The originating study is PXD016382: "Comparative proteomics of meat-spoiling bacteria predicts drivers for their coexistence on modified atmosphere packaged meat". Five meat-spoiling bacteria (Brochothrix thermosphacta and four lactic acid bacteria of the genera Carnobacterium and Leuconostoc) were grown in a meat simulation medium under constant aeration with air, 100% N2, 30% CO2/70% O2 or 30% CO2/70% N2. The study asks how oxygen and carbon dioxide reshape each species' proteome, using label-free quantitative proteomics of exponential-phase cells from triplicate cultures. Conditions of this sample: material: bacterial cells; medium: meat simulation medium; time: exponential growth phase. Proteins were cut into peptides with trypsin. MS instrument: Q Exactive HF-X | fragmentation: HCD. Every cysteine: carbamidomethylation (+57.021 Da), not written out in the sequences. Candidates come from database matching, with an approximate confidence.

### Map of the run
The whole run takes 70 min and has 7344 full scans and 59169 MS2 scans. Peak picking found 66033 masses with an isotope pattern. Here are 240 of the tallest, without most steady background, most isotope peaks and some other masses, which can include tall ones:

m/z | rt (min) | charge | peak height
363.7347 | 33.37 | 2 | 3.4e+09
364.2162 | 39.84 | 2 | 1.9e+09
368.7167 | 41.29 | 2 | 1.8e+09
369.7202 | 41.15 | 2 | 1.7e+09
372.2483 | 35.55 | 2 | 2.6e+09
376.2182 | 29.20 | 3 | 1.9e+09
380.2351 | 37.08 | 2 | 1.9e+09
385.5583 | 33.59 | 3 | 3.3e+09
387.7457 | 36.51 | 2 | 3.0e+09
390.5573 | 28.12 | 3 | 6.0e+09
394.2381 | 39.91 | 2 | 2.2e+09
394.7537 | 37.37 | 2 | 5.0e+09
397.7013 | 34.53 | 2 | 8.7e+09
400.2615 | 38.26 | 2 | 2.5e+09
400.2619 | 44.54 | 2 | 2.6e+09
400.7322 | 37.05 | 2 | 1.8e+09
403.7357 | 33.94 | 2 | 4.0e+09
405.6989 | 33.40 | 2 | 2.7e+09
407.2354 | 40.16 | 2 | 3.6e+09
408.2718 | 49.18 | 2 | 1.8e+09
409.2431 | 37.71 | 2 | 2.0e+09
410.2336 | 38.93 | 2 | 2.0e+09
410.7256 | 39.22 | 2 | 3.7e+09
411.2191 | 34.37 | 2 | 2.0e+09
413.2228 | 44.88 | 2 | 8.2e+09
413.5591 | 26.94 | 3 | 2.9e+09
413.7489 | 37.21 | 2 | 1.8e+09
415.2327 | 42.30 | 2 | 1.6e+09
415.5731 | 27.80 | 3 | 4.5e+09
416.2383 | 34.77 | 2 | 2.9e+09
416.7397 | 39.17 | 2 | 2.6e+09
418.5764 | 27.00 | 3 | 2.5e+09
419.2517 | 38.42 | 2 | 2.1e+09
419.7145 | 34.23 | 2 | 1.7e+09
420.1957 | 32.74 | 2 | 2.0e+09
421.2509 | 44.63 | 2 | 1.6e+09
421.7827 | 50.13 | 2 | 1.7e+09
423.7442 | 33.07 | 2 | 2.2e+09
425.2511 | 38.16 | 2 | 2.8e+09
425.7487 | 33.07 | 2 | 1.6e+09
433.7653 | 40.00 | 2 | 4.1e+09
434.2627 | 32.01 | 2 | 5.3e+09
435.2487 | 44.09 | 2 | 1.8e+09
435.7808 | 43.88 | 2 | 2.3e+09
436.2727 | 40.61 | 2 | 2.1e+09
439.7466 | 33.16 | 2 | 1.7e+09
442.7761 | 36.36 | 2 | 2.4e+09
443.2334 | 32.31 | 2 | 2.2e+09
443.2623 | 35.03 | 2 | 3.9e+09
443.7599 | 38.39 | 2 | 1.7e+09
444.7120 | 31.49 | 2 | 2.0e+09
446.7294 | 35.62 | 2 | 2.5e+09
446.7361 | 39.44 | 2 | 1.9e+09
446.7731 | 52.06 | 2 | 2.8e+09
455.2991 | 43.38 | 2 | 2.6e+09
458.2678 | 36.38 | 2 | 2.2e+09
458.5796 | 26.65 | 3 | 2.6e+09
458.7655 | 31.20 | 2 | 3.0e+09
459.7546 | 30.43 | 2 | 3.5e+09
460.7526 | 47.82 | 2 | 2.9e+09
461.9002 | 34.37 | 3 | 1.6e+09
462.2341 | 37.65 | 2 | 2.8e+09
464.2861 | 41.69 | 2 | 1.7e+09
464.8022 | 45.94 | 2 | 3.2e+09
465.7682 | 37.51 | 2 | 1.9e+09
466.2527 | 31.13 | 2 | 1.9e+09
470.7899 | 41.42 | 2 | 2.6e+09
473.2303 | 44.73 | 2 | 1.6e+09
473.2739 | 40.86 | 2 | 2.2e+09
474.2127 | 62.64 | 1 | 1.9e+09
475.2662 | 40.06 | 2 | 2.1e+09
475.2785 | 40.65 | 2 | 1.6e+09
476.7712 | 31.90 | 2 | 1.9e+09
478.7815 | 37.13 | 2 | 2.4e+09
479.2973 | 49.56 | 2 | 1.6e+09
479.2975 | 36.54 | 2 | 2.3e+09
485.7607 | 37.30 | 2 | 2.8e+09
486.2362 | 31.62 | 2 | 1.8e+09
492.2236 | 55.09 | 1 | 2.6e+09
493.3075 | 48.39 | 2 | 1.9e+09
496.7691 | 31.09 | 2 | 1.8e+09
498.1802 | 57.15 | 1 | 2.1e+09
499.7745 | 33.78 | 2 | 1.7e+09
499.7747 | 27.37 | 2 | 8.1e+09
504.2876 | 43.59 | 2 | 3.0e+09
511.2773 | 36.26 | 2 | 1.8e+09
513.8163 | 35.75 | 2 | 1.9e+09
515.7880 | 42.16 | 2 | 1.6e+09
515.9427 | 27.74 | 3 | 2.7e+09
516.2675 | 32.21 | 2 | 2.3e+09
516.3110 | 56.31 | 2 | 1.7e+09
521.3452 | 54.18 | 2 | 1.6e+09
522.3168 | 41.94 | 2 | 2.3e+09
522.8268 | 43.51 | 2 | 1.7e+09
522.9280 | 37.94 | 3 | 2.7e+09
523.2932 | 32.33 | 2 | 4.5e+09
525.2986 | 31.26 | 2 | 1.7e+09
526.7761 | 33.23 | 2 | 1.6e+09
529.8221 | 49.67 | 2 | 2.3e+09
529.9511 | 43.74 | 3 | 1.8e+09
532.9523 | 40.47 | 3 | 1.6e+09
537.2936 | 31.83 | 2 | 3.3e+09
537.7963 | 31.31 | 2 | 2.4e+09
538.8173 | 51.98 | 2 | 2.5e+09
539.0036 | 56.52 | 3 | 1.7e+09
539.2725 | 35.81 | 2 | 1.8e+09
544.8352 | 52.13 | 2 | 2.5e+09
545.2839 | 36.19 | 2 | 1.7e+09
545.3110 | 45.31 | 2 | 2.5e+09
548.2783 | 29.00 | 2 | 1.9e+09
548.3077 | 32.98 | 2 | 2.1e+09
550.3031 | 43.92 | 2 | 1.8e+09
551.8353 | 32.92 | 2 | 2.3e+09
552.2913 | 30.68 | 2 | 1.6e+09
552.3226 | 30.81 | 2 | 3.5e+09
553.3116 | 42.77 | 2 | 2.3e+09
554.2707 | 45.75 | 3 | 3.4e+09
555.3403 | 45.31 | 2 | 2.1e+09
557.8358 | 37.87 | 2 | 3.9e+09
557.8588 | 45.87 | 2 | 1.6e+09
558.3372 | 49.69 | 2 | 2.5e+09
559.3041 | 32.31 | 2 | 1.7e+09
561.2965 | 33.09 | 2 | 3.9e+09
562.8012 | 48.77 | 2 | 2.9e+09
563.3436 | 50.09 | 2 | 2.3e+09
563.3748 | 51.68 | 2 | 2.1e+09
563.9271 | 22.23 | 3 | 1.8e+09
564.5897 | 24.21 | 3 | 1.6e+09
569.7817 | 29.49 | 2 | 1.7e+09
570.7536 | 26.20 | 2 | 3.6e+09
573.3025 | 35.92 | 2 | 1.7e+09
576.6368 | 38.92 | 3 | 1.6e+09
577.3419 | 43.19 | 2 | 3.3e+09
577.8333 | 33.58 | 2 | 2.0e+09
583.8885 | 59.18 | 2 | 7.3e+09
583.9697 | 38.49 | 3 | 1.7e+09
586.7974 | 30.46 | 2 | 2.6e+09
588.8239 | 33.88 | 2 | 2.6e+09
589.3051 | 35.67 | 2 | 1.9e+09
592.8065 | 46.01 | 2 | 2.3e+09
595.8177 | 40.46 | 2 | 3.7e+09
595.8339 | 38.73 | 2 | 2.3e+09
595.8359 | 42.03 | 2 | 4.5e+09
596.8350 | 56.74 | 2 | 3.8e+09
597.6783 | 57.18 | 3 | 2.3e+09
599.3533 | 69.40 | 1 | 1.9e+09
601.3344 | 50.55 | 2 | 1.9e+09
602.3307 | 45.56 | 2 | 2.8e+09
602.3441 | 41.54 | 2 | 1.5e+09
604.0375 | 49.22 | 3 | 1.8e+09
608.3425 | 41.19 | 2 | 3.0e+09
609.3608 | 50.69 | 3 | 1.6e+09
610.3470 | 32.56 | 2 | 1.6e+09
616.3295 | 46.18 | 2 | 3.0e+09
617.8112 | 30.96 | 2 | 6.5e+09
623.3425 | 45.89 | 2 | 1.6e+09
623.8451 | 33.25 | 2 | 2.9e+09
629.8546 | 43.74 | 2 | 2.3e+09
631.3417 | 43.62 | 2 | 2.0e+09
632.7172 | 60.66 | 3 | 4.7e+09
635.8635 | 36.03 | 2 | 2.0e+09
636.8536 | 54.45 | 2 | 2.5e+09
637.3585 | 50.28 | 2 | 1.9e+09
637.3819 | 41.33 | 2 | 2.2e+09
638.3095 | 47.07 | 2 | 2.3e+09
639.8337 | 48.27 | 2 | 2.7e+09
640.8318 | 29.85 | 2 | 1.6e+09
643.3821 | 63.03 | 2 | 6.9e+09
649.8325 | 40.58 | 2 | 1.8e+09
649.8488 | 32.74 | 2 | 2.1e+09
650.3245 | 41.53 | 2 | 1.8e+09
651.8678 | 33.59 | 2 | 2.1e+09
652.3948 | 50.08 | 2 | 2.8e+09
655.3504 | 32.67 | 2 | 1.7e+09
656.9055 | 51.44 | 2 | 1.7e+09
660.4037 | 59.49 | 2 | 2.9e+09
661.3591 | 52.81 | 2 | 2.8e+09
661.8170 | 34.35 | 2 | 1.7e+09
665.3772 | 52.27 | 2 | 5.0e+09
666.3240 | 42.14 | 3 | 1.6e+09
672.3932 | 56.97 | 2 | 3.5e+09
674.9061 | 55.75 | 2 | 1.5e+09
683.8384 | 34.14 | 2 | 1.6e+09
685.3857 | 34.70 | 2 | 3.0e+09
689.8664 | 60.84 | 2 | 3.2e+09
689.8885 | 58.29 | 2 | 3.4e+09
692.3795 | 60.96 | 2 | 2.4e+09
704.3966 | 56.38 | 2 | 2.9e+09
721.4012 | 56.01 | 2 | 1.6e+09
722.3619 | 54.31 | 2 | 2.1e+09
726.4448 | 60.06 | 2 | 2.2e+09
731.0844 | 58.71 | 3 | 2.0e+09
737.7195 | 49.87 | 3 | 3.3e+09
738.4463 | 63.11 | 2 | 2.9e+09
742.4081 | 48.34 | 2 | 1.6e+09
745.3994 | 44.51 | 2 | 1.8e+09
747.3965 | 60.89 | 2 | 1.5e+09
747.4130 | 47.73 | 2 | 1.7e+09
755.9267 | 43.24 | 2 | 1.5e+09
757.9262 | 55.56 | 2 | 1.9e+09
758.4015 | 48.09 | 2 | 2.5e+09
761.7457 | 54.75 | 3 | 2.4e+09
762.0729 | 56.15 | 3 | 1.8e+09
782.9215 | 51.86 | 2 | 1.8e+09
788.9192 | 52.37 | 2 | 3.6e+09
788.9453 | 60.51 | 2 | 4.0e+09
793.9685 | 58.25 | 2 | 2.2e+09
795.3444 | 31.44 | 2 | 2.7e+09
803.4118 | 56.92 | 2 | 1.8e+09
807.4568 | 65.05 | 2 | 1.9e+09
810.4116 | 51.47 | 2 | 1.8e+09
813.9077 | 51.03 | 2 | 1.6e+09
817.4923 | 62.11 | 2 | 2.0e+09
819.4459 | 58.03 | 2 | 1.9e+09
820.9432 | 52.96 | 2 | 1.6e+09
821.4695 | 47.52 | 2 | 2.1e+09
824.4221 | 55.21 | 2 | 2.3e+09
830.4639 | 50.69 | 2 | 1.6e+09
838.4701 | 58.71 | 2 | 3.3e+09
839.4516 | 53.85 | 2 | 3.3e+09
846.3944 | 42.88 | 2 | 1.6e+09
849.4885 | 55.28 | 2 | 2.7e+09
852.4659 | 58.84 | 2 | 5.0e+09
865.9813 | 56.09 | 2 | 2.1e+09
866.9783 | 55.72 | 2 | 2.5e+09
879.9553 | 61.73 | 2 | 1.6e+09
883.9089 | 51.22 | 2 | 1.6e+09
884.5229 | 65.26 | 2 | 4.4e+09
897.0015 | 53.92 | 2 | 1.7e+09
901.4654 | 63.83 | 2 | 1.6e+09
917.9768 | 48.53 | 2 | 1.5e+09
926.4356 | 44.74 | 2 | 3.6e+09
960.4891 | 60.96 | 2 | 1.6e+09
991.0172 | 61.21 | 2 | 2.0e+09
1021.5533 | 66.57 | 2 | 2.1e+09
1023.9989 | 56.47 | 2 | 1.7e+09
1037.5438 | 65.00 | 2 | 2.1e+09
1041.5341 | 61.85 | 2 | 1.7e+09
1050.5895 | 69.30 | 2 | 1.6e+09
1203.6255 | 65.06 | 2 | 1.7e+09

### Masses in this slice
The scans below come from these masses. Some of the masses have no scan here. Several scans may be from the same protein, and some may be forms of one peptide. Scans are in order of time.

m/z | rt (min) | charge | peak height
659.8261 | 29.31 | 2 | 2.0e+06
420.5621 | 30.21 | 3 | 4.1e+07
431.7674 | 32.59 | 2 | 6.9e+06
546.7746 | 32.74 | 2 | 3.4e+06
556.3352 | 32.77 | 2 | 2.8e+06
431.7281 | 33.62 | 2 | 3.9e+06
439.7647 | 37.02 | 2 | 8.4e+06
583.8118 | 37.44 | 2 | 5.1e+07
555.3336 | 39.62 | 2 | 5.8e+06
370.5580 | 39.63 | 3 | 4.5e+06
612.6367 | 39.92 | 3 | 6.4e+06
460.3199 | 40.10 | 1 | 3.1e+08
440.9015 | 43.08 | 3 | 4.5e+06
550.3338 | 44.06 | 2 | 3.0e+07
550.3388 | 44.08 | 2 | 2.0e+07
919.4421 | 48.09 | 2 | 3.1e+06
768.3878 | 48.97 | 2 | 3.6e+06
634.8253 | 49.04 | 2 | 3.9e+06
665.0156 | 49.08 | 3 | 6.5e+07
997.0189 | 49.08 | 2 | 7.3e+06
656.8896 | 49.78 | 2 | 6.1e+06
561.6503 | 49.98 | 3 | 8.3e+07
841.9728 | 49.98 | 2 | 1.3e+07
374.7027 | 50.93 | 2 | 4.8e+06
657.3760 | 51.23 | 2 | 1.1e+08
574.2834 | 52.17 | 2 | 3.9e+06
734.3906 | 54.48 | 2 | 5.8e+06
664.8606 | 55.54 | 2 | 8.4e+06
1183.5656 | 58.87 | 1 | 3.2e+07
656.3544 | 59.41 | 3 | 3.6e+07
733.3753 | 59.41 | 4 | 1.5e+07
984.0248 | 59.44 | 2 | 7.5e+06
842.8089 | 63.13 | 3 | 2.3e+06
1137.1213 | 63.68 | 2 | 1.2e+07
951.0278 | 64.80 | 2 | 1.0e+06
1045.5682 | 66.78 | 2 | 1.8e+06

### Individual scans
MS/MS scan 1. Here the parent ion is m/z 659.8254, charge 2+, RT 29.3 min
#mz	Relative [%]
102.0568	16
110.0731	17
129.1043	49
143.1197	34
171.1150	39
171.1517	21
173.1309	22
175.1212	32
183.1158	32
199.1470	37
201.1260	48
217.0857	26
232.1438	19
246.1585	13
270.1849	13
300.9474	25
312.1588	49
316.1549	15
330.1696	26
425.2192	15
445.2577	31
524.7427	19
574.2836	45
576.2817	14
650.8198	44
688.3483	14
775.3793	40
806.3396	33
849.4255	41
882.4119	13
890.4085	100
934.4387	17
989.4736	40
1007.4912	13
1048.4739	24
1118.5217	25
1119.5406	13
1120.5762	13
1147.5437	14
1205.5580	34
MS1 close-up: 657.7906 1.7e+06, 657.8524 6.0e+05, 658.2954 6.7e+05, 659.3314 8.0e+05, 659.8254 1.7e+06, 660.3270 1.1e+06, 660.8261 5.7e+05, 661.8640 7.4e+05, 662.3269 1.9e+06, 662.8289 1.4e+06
Peptide call: ISEVDSNEGGVGR (very strong, 99%)
Protein: Cof-type HAD-IIB family hydrolase (BTBSAS_90003, A0A1D2LPH8)
Labelled peaks:
175.1212,y1
232.1438,y2
445.2577,y5
688.3483,y7
775.3793,y8
890.4085,y9
989.4736,y10
1118.5217,y11
1205.5580,y12
201.1260,b2
330.1696,b3
183.1158,b2-H2O
312.1588,b3-H2O
173.1309,a2
650.8198,parent-H2O²⁺
217.0857,int(SE)
316.1549,int(SEV)
102.0568,imm E

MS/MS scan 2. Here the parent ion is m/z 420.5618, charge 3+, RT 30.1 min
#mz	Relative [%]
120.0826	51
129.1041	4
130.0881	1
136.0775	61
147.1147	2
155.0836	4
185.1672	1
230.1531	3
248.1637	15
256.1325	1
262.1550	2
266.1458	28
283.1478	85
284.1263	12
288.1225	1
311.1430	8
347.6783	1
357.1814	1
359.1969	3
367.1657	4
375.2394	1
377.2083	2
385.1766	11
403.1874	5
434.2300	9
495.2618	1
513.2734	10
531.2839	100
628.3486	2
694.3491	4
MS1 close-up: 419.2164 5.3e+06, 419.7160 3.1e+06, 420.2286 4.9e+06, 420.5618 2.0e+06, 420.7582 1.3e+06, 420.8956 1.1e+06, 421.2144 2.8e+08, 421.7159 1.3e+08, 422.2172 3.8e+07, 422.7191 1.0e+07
Peptide call: unassigned

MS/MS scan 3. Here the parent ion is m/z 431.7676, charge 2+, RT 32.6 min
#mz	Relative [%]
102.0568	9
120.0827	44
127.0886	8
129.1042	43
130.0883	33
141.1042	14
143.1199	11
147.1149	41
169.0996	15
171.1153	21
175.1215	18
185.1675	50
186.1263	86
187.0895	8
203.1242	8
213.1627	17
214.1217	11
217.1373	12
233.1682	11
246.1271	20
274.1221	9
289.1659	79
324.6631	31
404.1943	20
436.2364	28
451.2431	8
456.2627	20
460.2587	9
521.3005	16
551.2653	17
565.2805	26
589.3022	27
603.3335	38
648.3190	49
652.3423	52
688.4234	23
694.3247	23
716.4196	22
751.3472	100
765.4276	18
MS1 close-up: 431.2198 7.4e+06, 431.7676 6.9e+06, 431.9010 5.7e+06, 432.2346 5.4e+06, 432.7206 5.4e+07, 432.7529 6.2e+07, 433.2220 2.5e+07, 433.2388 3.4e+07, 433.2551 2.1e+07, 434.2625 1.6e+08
Peptide call: DIRAFLK (very weak, 30%); else VRAEFLK (very weak, 30%); else anything else (weak, 40%)
The fragments do not clearly separate these candidates.
Labelled peaks under the best match:
147.1149,y1
456.2627,b4
603.3335,b5
716.4196,b6
130.0883,y1-NH3
120.0827,imm F

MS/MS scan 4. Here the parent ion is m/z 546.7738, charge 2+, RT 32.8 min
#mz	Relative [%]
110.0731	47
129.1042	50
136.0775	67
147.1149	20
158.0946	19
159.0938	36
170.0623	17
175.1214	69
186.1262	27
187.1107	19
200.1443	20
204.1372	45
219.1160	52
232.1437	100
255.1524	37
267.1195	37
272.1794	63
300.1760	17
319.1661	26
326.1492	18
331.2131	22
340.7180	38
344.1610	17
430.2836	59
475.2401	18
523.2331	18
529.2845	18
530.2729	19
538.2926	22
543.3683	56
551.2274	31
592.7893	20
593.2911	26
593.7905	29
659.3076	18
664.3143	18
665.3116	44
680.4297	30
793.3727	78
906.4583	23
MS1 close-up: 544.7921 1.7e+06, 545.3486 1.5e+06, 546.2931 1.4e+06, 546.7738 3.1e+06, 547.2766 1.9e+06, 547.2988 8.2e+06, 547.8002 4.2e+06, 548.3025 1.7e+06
Peptide call: WLQTTQCR (very strong, 99%)
Protein: ATP-dependent DNA helicase RecQ (BTBSAS_110092, A0A1D2LUS6)
Labelled peaks:
175.1214,y1
665.3116,y5
793.3727,y6
906.4583,y7
300.1760,b2
529.2845,b4
158.0946,y1-NH3
272.1794,a2
159.0938,imm W

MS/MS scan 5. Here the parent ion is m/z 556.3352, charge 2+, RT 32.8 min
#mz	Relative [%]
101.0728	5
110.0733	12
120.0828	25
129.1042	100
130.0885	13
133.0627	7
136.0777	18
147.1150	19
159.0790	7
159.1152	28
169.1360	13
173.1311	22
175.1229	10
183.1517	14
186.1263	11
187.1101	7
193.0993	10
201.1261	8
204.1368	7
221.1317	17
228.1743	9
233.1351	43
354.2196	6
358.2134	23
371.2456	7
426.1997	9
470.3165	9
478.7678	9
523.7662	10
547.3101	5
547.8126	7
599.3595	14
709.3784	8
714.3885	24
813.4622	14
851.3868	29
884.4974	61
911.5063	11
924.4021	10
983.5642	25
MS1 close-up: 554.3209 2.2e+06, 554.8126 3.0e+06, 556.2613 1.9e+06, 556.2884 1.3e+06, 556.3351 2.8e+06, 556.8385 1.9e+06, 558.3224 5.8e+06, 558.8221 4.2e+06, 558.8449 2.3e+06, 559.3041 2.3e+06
Peptide call: KVAVDEVPVR (very strong, 99%)
Protein: Uncharacterized protein (BTBSAS_230007, A0A1D2JWS9)
Labelled peaks:
175.1229,y1
371.2456,y3
470.3165,y4
599.3595,y5
714.3885,y6
813.4622,y7
884.4974,y8
983.5642,y9
228.1743,b2
354.2196,y3-NH3

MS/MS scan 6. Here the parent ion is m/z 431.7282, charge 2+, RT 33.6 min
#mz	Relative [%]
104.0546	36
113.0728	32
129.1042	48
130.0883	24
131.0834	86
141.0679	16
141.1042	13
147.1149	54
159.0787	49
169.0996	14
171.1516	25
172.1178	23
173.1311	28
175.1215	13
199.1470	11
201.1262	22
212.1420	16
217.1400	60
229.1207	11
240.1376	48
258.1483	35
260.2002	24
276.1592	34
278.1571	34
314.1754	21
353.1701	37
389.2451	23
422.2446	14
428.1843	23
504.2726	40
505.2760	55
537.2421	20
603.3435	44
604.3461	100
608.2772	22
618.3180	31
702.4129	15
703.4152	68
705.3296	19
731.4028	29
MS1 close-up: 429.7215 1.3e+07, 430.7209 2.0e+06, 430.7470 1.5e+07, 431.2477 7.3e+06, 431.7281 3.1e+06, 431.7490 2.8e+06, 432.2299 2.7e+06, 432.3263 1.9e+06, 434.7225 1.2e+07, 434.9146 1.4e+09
Peptide call: MLENDLK (strong, 95%)
Protein: ATP-dependent DNA helicase RecQ (BTBSAS_110092, A0A1D2LUS6)
Labelled peaks:
147.1149,y1
260.2002,y2
618.3180,y5
731.4028,y6
130.0883,y1-NH3
217.1400,a2
104.0546,imm M

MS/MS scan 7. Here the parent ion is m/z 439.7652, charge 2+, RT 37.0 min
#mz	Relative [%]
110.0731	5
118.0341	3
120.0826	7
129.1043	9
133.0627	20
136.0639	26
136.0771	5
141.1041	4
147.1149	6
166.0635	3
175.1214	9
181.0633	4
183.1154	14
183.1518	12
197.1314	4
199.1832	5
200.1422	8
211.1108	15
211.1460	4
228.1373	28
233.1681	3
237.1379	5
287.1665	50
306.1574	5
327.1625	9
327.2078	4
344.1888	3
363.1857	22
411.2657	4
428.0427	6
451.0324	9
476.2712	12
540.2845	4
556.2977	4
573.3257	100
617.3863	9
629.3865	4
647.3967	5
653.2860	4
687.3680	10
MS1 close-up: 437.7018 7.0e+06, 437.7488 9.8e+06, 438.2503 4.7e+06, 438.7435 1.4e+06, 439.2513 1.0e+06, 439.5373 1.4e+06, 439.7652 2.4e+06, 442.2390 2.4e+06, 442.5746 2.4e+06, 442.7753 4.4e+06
Peptide call: no confident match

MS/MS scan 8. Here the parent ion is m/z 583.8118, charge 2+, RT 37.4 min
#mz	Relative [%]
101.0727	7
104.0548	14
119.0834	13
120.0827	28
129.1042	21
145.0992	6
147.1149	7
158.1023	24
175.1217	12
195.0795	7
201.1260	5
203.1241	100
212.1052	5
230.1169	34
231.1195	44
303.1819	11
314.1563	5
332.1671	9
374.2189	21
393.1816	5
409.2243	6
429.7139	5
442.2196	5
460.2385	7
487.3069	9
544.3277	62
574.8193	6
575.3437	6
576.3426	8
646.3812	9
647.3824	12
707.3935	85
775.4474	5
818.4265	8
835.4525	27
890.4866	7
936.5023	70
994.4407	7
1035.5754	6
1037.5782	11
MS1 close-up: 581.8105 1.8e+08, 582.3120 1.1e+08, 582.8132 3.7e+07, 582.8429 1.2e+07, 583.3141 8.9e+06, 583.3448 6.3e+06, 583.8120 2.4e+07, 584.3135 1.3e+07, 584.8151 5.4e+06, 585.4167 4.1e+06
Peptide call: MVTQYGIAGAR (very strong, 99%)
Protein: NH(3)-dependent NAD(+) synthetase (nadE, A0A1D2LV42)
Labelled peaks:
175.1217,y1
303.1819,y3
374.2189,y4
487.3069,y5
544.3277,y6
707.3935,y7
835.4525,y8
936.5023,y9
1035.5754,y10
231.1195,b2
332.1671,b3
818.4265,y8-NH3
460.2385,y9-NH3²⁺
314.1563,b3-H2O
442.2196,b4-H2O
203.1241,a2
201.1260,int(VT)
212.1052,int(TQ-H2O)
230.1169,int(TQ)
393.1816,int(TQY)
101.0727,imm Q
104.0548,imm M

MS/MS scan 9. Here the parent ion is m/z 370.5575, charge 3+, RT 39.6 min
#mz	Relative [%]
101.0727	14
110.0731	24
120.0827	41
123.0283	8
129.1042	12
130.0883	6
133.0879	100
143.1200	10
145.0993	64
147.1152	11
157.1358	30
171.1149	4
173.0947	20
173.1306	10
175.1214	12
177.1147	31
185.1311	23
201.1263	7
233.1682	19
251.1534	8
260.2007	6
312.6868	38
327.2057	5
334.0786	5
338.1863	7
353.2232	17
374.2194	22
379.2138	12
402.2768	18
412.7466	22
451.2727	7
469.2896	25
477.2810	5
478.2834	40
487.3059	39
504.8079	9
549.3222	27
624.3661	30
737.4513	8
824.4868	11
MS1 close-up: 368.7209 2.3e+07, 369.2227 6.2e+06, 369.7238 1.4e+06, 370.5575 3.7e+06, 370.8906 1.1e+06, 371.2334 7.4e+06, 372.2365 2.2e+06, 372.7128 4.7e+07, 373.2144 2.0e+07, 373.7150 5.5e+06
Peptide call: TALSLHLAQR (very strong, 99%)
Protein: tRNA dimethylallyltransferase (miaA, A0A2X0QGZ7)
Labelled peaks:
175.1214,y1
374.2194,y3
487.3059,y4
624.3661,y5
312.6868,y5²⁺
737.4513,y6
824.4868,y7
412.7466,y7²⁺
469.2896,y8²⁺
504.8079,y9²⁺
173.0947,b2
145.0993,a2
157.1358,int(AL-CO)
173.1306,int(LS-CO)
185.1311,int(AL)
201.1263,int(LS)
251.1534,int(LH)
338.1863,int(SLH)
451.2727,int(LSLH)
101.0727,imm Q
110.0731,imm H

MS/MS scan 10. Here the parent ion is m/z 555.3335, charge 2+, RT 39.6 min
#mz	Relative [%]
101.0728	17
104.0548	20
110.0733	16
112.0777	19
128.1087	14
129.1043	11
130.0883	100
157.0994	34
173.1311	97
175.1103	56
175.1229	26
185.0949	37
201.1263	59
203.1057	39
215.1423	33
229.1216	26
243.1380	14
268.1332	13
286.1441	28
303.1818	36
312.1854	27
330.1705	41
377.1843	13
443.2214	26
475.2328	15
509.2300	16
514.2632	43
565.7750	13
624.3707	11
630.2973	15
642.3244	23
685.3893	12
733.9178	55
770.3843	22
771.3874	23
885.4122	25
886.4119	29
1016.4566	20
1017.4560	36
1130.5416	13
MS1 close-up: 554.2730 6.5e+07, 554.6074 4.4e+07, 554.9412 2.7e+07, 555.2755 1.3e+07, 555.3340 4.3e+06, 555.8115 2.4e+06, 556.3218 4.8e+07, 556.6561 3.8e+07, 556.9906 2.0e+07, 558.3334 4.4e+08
Peptide call: TALSLHLAQR (weak, 60%); else anything else (weak, 40%)
Protein: tRNA dimethylallyltransferase (miaA, A0A2X0QGZ7), if the peptide is right
Labelled peaks:
303.1818,y2
312.1854,b6²⁺
110.0733,imm H

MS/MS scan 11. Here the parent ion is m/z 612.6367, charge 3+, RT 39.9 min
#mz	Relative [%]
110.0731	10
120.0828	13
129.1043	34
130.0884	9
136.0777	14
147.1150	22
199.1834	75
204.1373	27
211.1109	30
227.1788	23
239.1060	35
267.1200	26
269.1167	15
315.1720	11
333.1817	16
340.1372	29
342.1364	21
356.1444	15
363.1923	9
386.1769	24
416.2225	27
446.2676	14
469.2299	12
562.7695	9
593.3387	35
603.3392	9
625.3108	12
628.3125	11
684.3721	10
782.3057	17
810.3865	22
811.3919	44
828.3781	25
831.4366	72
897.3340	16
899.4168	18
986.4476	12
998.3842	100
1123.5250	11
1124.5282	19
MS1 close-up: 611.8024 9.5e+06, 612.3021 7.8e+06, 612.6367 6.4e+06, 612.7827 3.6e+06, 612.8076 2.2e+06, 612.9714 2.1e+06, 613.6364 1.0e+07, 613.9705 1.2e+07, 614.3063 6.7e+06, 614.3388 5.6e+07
Peptide call: not identified

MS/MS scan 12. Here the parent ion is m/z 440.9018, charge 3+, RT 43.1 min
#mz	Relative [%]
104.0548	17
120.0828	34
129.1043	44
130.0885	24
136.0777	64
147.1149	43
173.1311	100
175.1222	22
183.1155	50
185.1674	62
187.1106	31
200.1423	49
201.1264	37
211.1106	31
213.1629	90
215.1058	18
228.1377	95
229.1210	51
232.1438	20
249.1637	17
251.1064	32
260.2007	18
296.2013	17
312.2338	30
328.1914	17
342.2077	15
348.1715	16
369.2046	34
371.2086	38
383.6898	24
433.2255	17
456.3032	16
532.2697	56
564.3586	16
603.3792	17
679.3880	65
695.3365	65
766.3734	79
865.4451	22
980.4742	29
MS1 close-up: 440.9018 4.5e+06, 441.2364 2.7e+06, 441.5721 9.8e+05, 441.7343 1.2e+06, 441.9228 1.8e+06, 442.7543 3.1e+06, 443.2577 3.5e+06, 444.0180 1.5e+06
Peptide call: LNLDVAYYHGR (very strong, 99%)
Protein: ATP-dependent DNA helicase RecQ (BTBSAS_110092, A0A1D2LUS6)
Labelled peaks:
175.1222,y1
232.1438,y2
369.2046,y3
532.2697,y4
695.3365,y5
348.1715,y5²⁺
766.3734,y6
383.6898,y6²⁺
865.4451,y7
433.2255,y7²⁺
980.4742,y8
228.1377,b2
211.1106,b2-NH3
200.1423,a2
187.1106,int(DV-CO)
201.1264,int(LD-CO)
215.1058,int(DV)
229.1210,int(LD)
328.1914,int(LDV)
136.0777,imm Y

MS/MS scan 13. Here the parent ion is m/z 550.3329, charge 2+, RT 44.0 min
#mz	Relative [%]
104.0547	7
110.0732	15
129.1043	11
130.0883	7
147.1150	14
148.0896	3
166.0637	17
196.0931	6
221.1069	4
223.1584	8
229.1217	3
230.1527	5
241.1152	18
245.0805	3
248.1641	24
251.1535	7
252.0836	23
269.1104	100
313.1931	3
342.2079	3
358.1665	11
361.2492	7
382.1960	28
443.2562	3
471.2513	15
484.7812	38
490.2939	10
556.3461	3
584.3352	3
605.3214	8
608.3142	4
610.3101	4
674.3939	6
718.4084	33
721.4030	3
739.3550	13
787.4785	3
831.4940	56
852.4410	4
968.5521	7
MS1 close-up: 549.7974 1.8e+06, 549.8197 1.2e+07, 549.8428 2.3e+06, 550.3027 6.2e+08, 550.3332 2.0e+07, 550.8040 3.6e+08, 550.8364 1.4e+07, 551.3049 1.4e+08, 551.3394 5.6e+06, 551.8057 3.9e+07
Peptide call: IAQIAVSELR (weak, 60%); else anything else (weak, 40%)
Protein: NH(3)-dependent NAD(+) synthetase (nadE, A0A1D2LV42), if the peptide is right
Labelled peaks:
674.3939,y6
787.4785,y7
313.1931,b3
968.5521,y9-H2O
484.7812,y9-H2O²⁺

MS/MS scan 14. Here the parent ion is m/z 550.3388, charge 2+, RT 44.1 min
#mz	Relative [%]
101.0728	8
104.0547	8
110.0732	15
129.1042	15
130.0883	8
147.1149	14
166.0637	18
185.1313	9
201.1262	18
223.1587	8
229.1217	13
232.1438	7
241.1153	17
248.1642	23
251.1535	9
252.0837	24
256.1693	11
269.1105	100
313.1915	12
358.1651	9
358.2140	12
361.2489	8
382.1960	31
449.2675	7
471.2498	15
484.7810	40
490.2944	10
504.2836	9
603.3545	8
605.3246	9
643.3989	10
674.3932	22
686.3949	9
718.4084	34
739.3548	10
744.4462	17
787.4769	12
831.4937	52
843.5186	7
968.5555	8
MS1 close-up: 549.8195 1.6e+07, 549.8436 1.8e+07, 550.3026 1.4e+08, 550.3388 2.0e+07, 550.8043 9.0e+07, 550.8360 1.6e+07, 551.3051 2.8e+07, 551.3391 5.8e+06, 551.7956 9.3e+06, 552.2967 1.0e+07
Peptide call: IAQIAVSELR (strong, 90%)
Protein: NH(3)-dependent NAD(+) synthetase (nadE, A0A1D2LV42)
Labelled peaks:
504.2836,y4
603.3545,y5
674.3932,y6
787.4769,y7
185.1313,b2
313.1915,b3
449.2675,y8-H2O²⁺
101.0728,imm Q
Likely also present: MHILDEITK (2+, m/z 550.30): y1 147.1149, y2 248.1642, b2 269.1105, y3 361.2489, b3 382.1960, y4 490.2944, y5 605.3246, y6 718.4084, b6 739.3548, y7 831.4937, y8 968.5555

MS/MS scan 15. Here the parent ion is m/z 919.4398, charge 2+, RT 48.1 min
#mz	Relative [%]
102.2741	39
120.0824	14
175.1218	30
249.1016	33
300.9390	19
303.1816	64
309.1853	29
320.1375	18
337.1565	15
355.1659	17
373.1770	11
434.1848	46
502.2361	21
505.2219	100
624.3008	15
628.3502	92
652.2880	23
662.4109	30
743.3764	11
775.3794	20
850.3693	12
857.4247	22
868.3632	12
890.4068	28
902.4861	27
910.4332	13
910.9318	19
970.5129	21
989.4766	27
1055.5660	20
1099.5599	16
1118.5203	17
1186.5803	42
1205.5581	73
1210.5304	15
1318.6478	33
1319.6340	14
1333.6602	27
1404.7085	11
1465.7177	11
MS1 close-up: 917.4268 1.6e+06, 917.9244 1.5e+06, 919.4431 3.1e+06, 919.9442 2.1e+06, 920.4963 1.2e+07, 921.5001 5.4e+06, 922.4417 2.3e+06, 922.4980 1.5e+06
Compared with scan 1, the neutral mass is about 519.23 Da heavier. The peaks in common include scan 1's y1, y8, y9, y10, y11 and y12.
Peptide call: EAATFISEVDSNEGGVGR (strong, 90%)
Protein: Cof-type HAD-IIB family hydrolase (BTBSAS_90003, A0A1D2LPH8)
Labelled peaks:
175.1218,y1
775.3794,y8
890.4068,y9
989.4766,y10
1118.5203,y11
1205.5581,y12
1318.6478,y13
1465.7177,y14
373.1770,b4
355.1659,b4-H2O
502.2361,b5-H2O
910.4332,parent-H2O²⁺
910.9318,parent-NH3²⁺
120.0824,imm F

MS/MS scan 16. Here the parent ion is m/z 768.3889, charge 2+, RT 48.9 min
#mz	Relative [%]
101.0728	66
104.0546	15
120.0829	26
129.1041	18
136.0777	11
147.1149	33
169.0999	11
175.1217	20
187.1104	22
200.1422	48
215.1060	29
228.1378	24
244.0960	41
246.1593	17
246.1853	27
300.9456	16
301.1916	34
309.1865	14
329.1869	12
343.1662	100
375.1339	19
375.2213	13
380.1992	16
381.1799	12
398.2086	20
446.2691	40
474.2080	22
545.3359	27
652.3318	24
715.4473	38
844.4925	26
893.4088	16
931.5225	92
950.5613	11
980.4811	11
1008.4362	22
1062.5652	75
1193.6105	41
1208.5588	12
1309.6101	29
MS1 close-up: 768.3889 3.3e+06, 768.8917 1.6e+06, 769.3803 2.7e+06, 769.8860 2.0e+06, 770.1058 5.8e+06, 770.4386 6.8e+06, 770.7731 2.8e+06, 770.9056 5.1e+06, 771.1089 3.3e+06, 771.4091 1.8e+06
Peptide call: VDQMMSEGLVAEVK (very strong, 99%)
Protein: tRNA dimethylallyltransferase (miaA, A0A2X0QGZ7)
Labelled peaks:
147.1149,y1
246.1853,y2
446.2691,y4
545.3359,y5
715.4473,y7
844.4925,y8
931.5225,y9
1062.5652,y10
1193.6105,y11
215.1060,b2
343.1662,b3
474.2080,b4
129.1041,y1-H2O
652.3318,y12-H2O²⁺
187.1104,a2
244.0960,int(DQ)
101.0728,imm Q
104.0546,imm M

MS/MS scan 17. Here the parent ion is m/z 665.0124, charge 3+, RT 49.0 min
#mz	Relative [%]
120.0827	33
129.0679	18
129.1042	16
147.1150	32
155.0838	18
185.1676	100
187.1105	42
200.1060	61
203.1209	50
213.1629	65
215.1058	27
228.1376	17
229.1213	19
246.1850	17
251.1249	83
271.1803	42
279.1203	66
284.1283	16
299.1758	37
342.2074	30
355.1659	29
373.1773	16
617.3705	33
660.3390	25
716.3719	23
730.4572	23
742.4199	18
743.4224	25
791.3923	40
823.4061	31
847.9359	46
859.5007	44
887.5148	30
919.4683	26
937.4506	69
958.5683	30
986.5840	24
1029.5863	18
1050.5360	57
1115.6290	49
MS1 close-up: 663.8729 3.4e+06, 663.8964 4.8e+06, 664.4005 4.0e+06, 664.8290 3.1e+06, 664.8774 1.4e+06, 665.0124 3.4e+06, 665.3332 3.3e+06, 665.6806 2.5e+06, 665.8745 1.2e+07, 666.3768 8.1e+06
Peptide call: AGAVIGTDHAAEAITGFYTK (strong, 90%)
Protein: NH(3)-dependent NAD(+) synthetase (nadE, A0A1D2LV42)
Labelled peaks:
147.1150,y1
716.3719,y6
791.3923,y15²⁺
847.9359,y16²⁺
129.0679,b2
200.1060,b3
299.1758,b4
129.1042,y1-H2O
271.1803,a4
228.1376,int(GAV)
120.0827,imm F
Likely also present: DVSAVELGSNVIK (2+, m/z 665.87): b2 215.1058, b4 373.1773, y6 617.3705, y7 730.4572, y8 859.5007, y9 958.5683

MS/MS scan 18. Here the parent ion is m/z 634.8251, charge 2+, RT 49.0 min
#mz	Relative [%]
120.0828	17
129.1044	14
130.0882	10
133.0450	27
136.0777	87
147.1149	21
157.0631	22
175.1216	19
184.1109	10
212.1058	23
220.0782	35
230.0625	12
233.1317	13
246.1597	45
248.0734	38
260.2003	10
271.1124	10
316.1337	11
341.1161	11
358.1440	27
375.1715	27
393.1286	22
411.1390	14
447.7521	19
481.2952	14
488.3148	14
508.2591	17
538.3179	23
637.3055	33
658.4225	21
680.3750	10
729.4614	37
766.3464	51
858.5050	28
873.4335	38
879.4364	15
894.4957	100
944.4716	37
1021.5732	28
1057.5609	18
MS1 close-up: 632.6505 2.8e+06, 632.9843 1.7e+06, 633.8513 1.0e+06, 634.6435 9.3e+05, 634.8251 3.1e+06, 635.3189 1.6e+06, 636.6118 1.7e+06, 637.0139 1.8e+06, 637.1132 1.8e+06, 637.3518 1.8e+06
Peptide call: CSYEAAVDLIK (very strong, 99%)
Protein: tRNA dimethylallyltransferase (miaA, A0A2X0QGZ7)
Labelled peaks:
147.1149,y1
260.2003,y2
488.3148,y4
658.4225,y6
729.4614,y7
858.5050,y8
1021.5732,y9
248.0734,b2
411.1390,b3
129.1044,y1-H2O
130.0882,y1-NH3
230.0625,b2-H2O
393.1286,b3-H2O
133.0450,a1
220.0782,a2
136.0777,imm Y

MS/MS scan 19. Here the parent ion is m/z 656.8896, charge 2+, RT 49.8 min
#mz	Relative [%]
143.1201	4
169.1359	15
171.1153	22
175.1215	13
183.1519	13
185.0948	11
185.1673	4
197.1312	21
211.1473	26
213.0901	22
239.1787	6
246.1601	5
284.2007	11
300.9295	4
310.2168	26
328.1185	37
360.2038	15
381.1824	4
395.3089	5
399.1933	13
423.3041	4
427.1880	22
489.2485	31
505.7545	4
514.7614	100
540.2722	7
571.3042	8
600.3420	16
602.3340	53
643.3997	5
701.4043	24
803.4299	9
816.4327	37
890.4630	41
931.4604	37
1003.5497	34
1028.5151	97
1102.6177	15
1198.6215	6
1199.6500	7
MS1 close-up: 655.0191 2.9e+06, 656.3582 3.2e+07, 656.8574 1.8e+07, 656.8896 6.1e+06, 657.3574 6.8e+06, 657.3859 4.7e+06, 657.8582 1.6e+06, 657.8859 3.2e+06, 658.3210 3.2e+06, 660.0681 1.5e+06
Peptide call: LPVISCNGALIR (strong, 90%)
Protein: Cof-type HAD-IIB family hydrolase (BTBSAS_90003, A0A1D2LPH8)
Labelled peaks:
175.1215,y1
643.3997,y6
803.4299,y7
890.4630,y8
1003.5497,y9
1102.6177,y10
600.3420,y11²⁺
211.1473,b2
310.2168,b3
423.3041,b4
183.1519,a2
395.3089,a4
Likely also present: LGLPDDVIENAR (2+, m/z 656.36): b2 171.1153, y2 246.1601, b3 284.2007, y3 360.2038, y4 489.2485, y5 602.3340, y6 701.4043, y7 816.4327, y8 931.4604, y9 1028.5151, y11 1198.6215

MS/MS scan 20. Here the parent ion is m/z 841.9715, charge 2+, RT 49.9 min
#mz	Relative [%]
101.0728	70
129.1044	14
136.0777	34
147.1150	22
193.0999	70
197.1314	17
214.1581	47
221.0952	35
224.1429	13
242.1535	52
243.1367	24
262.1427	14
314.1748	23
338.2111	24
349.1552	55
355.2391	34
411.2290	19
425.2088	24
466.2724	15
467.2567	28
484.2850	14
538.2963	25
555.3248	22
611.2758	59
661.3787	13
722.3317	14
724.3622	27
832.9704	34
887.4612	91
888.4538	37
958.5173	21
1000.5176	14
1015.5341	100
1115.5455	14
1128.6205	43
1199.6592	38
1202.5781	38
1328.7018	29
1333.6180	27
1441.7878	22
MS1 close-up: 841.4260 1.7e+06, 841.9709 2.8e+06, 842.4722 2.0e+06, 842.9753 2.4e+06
Peptide call: QLLEALGAPEHLYTK (very strong, 99%)
Protein: NH(3)-dependent NAD(+) synthetase (nadE, A0A1D2LV42)
Labelled peaks:
147.1150,y1
411.2290,y3
661.3787,y5
958.5173,y8
1015.5341,y9
1128.6205,y10
1199.6592,y11
1328.7018,y12
1441.7878,y13
242.1535,b2
355.2391,b3
484.2850,b4
555.3248,b5
129.1044,y1-H2O
224.1429,b2-H2O
338.2111,b3-NH3
466.2724,b4-H2O
467.2567,b4-NH3
538.2963,b5-NH3
101.0728,a1
214.1581,a2
832.9704,parent-H2O²⁺
243.1367,int(LE)
314.1748,int(LEA)
136.0777,imm Y
Likely also present: GYQMSDIYIGEYDK (2+, m/z 841.39): b2 221.0952, y2 262.1427, b3 349.1552, y3 425.2088, y5 611.2758, y6 724.3622, y8 1000.5176, y9 1115.5455, y10 1202.5781, y11 1333.6180

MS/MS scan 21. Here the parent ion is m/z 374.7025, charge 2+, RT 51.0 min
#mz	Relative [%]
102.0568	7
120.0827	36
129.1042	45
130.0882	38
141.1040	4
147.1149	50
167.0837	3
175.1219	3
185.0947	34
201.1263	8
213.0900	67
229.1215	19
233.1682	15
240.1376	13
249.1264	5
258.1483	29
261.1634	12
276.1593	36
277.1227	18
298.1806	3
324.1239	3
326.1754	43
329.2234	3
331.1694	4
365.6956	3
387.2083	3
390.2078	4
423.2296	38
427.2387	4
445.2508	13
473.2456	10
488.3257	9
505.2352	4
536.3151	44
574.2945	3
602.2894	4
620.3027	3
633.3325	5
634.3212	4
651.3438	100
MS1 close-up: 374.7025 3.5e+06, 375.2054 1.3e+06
Peptide call: no reliable match

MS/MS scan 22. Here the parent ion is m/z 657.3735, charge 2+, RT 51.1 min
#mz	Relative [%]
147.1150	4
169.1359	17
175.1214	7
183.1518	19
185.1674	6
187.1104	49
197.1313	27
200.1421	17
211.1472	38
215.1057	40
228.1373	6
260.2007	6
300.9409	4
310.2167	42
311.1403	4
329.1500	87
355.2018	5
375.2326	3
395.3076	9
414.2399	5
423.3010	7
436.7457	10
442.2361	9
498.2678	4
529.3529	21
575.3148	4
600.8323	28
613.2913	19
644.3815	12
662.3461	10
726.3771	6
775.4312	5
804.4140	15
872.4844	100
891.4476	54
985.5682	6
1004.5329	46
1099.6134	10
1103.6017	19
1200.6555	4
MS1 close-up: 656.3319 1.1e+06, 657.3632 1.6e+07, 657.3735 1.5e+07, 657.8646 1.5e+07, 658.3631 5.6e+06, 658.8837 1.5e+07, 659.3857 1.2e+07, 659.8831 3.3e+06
Compared with scan 19, the neutral mass is about 0.97 Da heavier. Recurring here: that scan's b2, b3, b4 and y1. Shifted by that mass: scan 19's y6 to 644.3815, y7 to 804.4140, y8 to 891.4476, y9 to 1004.5329, y10 to 1103.6017.
Peptide call: LPVISCN[Deamidated]GALIR (very strong, 99%)
Protein: Cof-type HAD-IIB family hydrolase (BTBSAS_90003, A0A1D2LPH8)
Labelled peaks:
175.1214,y1
529.3529,y5
644.3815,y6
804.4140,y7
891.4476,y8
1004.5329,y9
1103.6017,y10
1200.6555,y11
600.8323,y11²⁺
211.1472,b2
310.2167,b3
423.3010,b4
183.1518,a2
395.3076,a4

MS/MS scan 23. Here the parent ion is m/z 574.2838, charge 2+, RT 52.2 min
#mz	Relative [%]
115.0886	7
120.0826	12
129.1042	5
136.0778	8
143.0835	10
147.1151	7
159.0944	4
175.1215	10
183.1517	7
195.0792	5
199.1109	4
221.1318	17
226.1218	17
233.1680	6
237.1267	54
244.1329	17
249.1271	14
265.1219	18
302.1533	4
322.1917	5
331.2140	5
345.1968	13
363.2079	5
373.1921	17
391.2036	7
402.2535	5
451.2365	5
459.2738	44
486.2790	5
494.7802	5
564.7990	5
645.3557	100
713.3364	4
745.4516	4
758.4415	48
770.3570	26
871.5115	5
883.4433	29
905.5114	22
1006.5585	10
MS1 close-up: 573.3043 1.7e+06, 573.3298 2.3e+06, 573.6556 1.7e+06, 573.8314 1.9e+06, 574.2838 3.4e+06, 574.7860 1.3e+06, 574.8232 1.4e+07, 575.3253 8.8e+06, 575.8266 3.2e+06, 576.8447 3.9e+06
Peptide call: TYLGFDEFR (very strong, 99%)
Protein: ATP-dependent DNA helicase RecQ (BTBSAS_110092, A0A1D2LUS6)
Labelled peaks:
175.1215,y1
322.1917,y2
451.2365,y3
713.3364,y5
770.3570,y6
883.4433,y7
265.1219,b2
237.1267,a2
120.0826,imm F
136.0778,imm Y
Likely also present: AATFIWGAGVR (2+, m/z 574.82): b2 143.0835, b3 244.1329, y3 331.2140, b4 391.2036, y4 402.2535, y5 459.2738, y6 645.3557, y7 758.4415, y8 905.5114, y9 1006.5585

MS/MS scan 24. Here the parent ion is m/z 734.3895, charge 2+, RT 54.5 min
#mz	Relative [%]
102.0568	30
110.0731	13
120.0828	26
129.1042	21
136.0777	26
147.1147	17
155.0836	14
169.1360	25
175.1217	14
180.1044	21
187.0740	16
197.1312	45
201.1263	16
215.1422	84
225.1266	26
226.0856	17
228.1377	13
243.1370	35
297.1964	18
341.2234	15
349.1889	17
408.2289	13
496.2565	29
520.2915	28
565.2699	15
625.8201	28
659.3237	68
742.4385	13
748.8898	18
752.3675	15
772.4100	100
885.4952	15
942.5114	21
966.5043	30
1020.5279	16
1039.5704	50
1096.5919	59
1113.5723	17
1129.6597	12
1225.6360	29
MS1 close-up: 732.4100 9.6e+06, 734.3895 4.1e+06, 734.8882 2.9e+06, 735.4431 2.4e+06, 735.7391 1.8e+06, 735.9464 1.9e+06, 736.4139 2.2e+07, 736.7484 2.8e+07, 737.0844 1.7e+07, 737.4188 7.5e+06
Peptide call: ELEGPGIIYFSSR (very strong, 99%)
Protein: ATP-dependent DNA helicase RecQ (BTBSAS_110092, A0A1D2LUS6)
Labelled peaks:
175.1217,y1
349.1889,y3
496.2565,y4
659.3237,y5
772.4100,y6
885.4952,y7
942.5114,y8
1039.5704,y9
520.2915,y9²⁺
1096.5919,y10
1225.6360,y11
243.1370,b2
225.1266,b2-H2O
565.2699,b6-H2O
102.0568,a1
215.1422,a2
155.0836,int(GP)
187.0740,int(EG)
120.0828,imm F
136.0777,imm Y

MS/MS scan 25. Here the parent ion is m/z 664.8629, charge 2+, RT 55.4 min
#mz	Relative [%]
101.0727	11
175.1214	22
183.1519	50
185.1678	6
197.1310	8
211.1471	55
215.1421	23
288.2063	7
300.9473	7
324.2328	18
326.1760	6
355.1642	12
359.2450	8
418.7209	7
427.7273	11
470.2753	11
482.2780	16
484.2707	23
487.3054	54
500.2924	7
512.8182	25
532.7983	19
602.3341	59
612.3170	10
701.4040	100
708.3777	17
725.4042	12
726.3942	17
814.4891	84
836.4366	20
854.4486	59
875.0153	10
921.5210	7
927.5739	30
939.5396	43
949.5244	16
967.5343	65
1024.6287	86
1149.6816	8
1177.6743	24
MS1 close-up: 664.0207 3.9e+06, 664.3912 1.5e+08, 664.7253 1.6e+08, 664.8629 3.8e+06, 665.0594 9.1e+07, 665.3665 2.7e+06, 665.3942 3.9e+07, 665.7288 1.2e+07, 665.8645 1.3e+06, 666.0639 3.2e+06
Peptide call: no confident match

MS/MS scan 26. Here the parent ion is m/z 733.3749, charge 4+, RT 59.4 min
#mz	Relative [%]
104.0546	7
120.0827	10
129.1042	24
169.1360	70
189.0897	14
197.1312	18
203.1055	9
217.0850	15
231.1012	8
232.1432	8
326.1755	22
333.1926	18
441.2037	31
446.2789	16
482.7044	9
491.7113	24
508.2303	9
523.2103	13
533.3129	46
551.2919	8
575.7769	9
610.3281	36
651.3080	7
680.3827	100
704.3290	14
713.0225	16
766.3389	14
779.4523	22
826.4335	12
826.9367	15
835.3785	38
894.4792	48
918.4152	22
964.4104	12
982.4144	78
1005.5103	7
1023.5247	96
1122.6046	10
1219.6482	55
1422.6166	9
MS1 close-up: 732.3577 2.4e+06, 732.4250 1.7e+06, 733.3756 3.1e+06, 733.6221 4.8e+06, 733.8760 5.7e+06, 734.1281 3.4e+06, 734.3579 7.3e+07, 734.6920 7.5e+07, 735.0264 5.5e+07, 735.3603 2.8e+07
Peptide call: TEDEKTPYTITPDILGALHEDEAMLK (weak, 60%); else anything else (weak, 40%)
Protein: Cof-type HAD-IIB family hydrolase (BTBSAS_90003, A0A1D2LPH8), if the peptide is right
Labelled peaks:
826.4335,y15²⁺
551.2919,y15³⁺
231.1012,b2
129.1042,y1-H2O
1219.6482,y22-H2O²⁺
203.1055,a2
104.0546,imm M
826.9367,y15²⁺+i

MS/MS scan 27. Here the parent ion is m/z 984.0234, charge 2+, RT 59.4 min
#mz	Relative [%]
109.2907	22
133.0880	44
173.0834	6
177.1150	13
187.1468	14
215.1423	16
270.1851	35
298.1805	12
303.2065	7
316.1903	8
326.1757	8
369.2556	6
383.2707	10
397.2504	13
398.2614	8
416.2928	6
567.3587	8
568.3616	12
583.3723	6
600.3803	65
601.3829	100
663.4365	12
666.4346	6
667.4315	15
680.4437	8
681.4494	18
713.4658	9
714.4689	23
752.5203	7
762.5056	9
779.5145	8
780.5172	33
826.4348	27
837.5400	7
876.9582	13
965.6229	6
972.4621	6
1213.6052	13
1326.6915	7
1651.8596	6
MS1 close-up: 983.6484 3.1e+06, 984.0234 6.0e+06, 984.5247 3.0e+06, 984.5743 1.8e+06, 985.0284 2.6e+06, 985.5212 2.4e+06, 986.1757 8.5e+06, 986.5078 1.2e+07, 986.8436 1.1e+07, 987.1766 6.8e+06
Peptide call: TITPDILGALHEDEAMLK (strong, 90%)
Protein: Cof-type HAD-IIB family hydrolase (BTBSAS_90003, A0A1D2LPH8)
Labelled peaks:
972.4621,y8
1213.6052,y11
1326.6915,y12
1651.8596,y15
826.4348,y15²⁺
876.9582,y16²⁺
215.1423,b2
316.1903,b3
298.1805,b3-H2O
187.1468,a2

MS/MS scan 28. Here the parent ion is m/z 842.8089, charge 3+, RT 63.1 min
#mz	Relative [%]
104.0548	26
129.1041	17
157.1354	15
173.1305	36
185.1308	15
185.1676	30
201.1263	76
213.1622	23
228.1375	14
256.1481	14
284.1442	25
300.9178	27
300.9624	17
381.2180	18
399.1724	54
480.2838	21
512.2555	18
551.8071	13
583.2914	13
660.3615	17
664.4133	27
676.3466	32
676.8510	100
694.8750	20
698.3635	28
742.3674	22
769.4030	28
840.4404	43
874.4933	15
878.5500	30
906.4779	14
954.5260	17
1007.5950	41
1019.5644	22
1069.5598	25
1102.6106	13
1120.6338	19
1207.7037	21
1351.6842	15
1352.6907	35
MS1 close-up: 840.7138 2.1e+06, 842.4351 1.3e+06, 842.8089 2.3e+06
Peptide call: LVDSPHVSALTQASLETLAIVAYK (strong, 90%)
Protein: Segregation and condensation protein B (scpB, A0A1D2KAI4)
Labelled peaks:
381.2180,y3
480.2838,y4
664.4133,y6
878.5500,y8
1007.5950,y9
1207.7037,y11
213.1622,b2
906.4779,b9
1019.5644,b10
1120.6338,b11
660.3615,b13²⁺
129.1041,y1-H2O
1102.6106,b11-H2O
551.8071,b11-H2O²⁺
694.8750,b14-H2O²⁺
185.1676,a2

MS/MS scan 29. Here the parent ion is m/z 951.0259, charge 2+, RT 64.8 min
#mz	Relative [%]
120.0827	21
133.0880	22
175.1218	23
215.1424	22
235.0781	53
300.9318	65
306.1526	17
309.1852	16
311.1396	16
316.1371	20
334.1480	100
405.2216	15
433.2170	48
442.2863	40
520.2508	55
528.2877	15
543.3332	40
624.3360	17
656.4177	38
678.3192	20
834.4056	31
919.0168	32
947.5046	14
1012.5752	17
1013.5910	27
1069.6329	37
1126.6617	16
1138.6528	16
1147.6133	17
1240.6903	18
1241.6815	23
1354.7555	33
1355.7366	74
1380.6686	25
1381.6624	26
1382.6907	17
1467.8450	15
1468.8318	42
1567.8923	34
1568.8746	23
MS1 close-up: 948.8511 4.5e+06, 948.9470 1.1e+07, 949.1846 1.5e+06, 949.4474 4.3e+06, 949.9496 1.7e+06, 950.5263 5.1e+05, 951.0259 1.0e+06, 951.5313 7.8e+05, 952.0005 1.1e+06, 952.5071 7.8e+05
Peptide call: none found

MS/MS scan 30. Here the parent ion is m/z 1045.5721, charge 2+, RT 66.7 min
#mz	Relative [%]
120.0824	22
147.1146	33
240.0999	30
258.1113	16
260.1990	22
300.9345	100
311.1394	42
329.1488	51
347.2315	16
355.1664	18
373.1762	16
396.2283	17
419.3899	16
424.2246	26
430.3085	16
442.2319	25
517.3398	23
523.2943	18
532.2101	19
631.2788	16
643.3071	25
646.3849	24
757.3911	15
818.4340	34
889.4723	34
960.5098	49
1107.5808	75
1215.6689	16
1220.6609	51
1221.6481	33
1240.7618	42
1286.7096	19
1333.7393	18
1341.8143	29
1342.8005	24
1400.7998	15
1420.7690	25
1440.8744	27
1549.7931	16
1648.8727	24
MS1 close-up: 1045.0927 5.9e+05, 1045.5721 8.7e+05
Peptide call: EQAIVESLLFAAGDEGLSLK (very strong, 99%)
Protein: Segregation and condensation protein B (scpB, A0A1D2KAI4)
Labelled peaks:
147.1146,y1
260.1990,y2
347.2315,y3
517.3398,y5
646.3849,y6
818.4340,y8
889.4723,y9
960.5098,y10
1107.5808,y11
1220.6609,y12
1333.7393,y13
1420.7690,y14
1648.8727,y16
258.1113,b2
329.1488,b3
442.2319,b4
757.3911,b7
240.0999,b2-H2O
311.1394,b3-H2O
424.2246,b4-H2O
523.2943,b5-H2O
120.0824,imm F

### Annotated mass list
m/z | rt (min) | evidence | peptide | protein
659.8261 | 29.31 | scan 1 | ISEVDSNEGGVGR | Cof-type HAD-IIB family hydrolase (A0A1D2LPH8)
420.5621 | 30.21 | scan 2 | unknown | -
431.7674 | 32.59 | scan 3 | DIRAFLK (only a guess) | -
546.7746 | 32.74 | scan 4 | WLQTTQCR | ATP-dependent DNA helicase RecQ (A0A1D2LUS6)
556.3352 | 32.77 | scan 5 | KVAVDEVPVR | Uncharacterized protein (A0A1D2JWS9)
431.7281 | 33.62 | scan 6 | MLENDLK | ATP-dependent DNA helicase RecQ (A0A1D2LUS6)
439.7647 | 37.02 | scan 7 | unknown | -
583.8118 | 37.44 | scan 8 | MVTQYGIAGAR | nadE
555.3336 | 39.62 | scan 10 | TALSLHLAQR (uncertain) | miaA, if the peptide is right
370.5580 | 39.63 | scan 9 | TALSLHLAQR | miaA
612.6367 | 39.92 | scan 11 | unknown | -
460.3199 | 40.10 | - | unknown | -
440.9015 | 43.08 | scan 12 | LNLDVAYYHGR | ATP-dependent DNA helicase RecQ (A0A1D2LUS6)
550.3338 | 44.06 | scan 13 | IAQIAVSELR (uncertain) | nadE, if the peptide is right
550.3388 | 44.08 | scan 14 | IAQIAVSELR | nadE
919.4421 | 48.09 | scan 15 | EAATFISEVDSNEGGVGR | Cof-type HAD-IIB family hydrolase (A0A1D2LPH8)
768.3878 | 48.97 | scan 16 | VDQMMSEGLVAEVK | miaA
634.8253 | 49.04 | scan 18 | CSYEAAVDLIK | miaA
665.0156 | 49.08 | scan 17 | AGAVIGTDHAAEAITGFYTK | nadE
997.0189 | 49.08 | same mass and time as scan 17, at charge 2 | AGAVIGTDHAAEAITGFYTK | nadE
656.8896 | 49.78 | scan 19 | LPVISCNGALIR | Cof-type HAD-IIB family hydrolase (A0A1D2LPH8)
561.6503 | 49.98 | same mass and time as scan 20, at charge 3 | QLLEALGAPEHLYTK | nadE
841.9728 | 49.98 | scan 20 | QLLEALGAPEHLYTK | nadE
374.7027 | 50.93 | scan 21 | unknown | -
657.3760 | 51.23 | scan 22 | LPVISCN[Deamidated]GALIR | Cof-type HAD-IIB family hydrolase (A0A1D2LPH8)
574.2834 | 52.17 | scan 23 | TYLGFDEFR | ATP-dependent DNA helicase RecQ (A0A1D2LUS6)
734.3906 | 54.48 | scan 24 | ELEGPGIIYFSSR | ATP-dependent DNA helicase RecQ (A0A1D2LUS6)
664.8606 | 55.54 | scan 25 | unknown | -
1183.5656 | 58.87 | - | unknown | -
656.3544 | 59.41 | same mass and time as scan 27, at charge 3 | TITPDILGALHEDEAMLK | Cof-type HAD-IIB family hydrolase (A0A1D2LPH8)
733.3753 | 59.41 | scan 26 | TEDEKTPYTITPDILGALHEDEAMLK (uncertain) | Cof-type HAD-IIB family hydrolase (A0A1D2LPH8), if the peptide is right
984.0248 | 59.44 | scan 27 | TITPDILGALHEDEAMLK | Cof-type HAD-IIB family hydrolase (A0A1D2LPH8)
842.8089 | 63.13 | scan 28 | LVDSPHVSALTQASLETLAIVAYK | scpB
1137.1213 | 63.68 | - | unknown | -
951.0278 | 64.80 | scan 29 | unknown | -
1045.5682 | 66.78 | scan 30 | EQAIVESLLFAAGDEGLSLK | scpB

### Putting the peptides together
- Scans 1, 15, 19, 22 and 27: 4 peptides of Cof-type HAD-IIB family hydrolase (BTBSAS_90003, A0A1D2LPH8). These scans cover residues 64-75, 144-161 and 252-269 of its 277 residues. Scan 26 may belong here too.
- Scans 4, 6, 12, 23 and 24: 5 peptides of ATP-dependent DNA helicase RecQ (BTBSAS_110092, A0A1D2LUS6). These scans cover residues 1-16, 224-236, 250-260 and 412-419 of its 476 residues.
- Scans 8, 14, 17 and 20: 4 peptides of NH(3)-dependent NAD(+) synthetase (nadE, A0A1D2LV42). These scans cover residues 59-68, 142-172 and 193-207 of its 274 residues. Scan 13 may belong here too.
- Scans 9, 16 and 18: 3 peptides of tRNA dimethylallyltransferase (miaA, A0A2X0QGZ7). These scans cover residues 18-27, 210-223 and 251-261 of its 310 residues. Scan 10 may belong here too.
- Scans 28 and 30: 2 peptides of Segregation and condensation protein B (scpB, A0A1D2KAI4). These scans cover residues 6-25 and 81-104 of its 208 residues.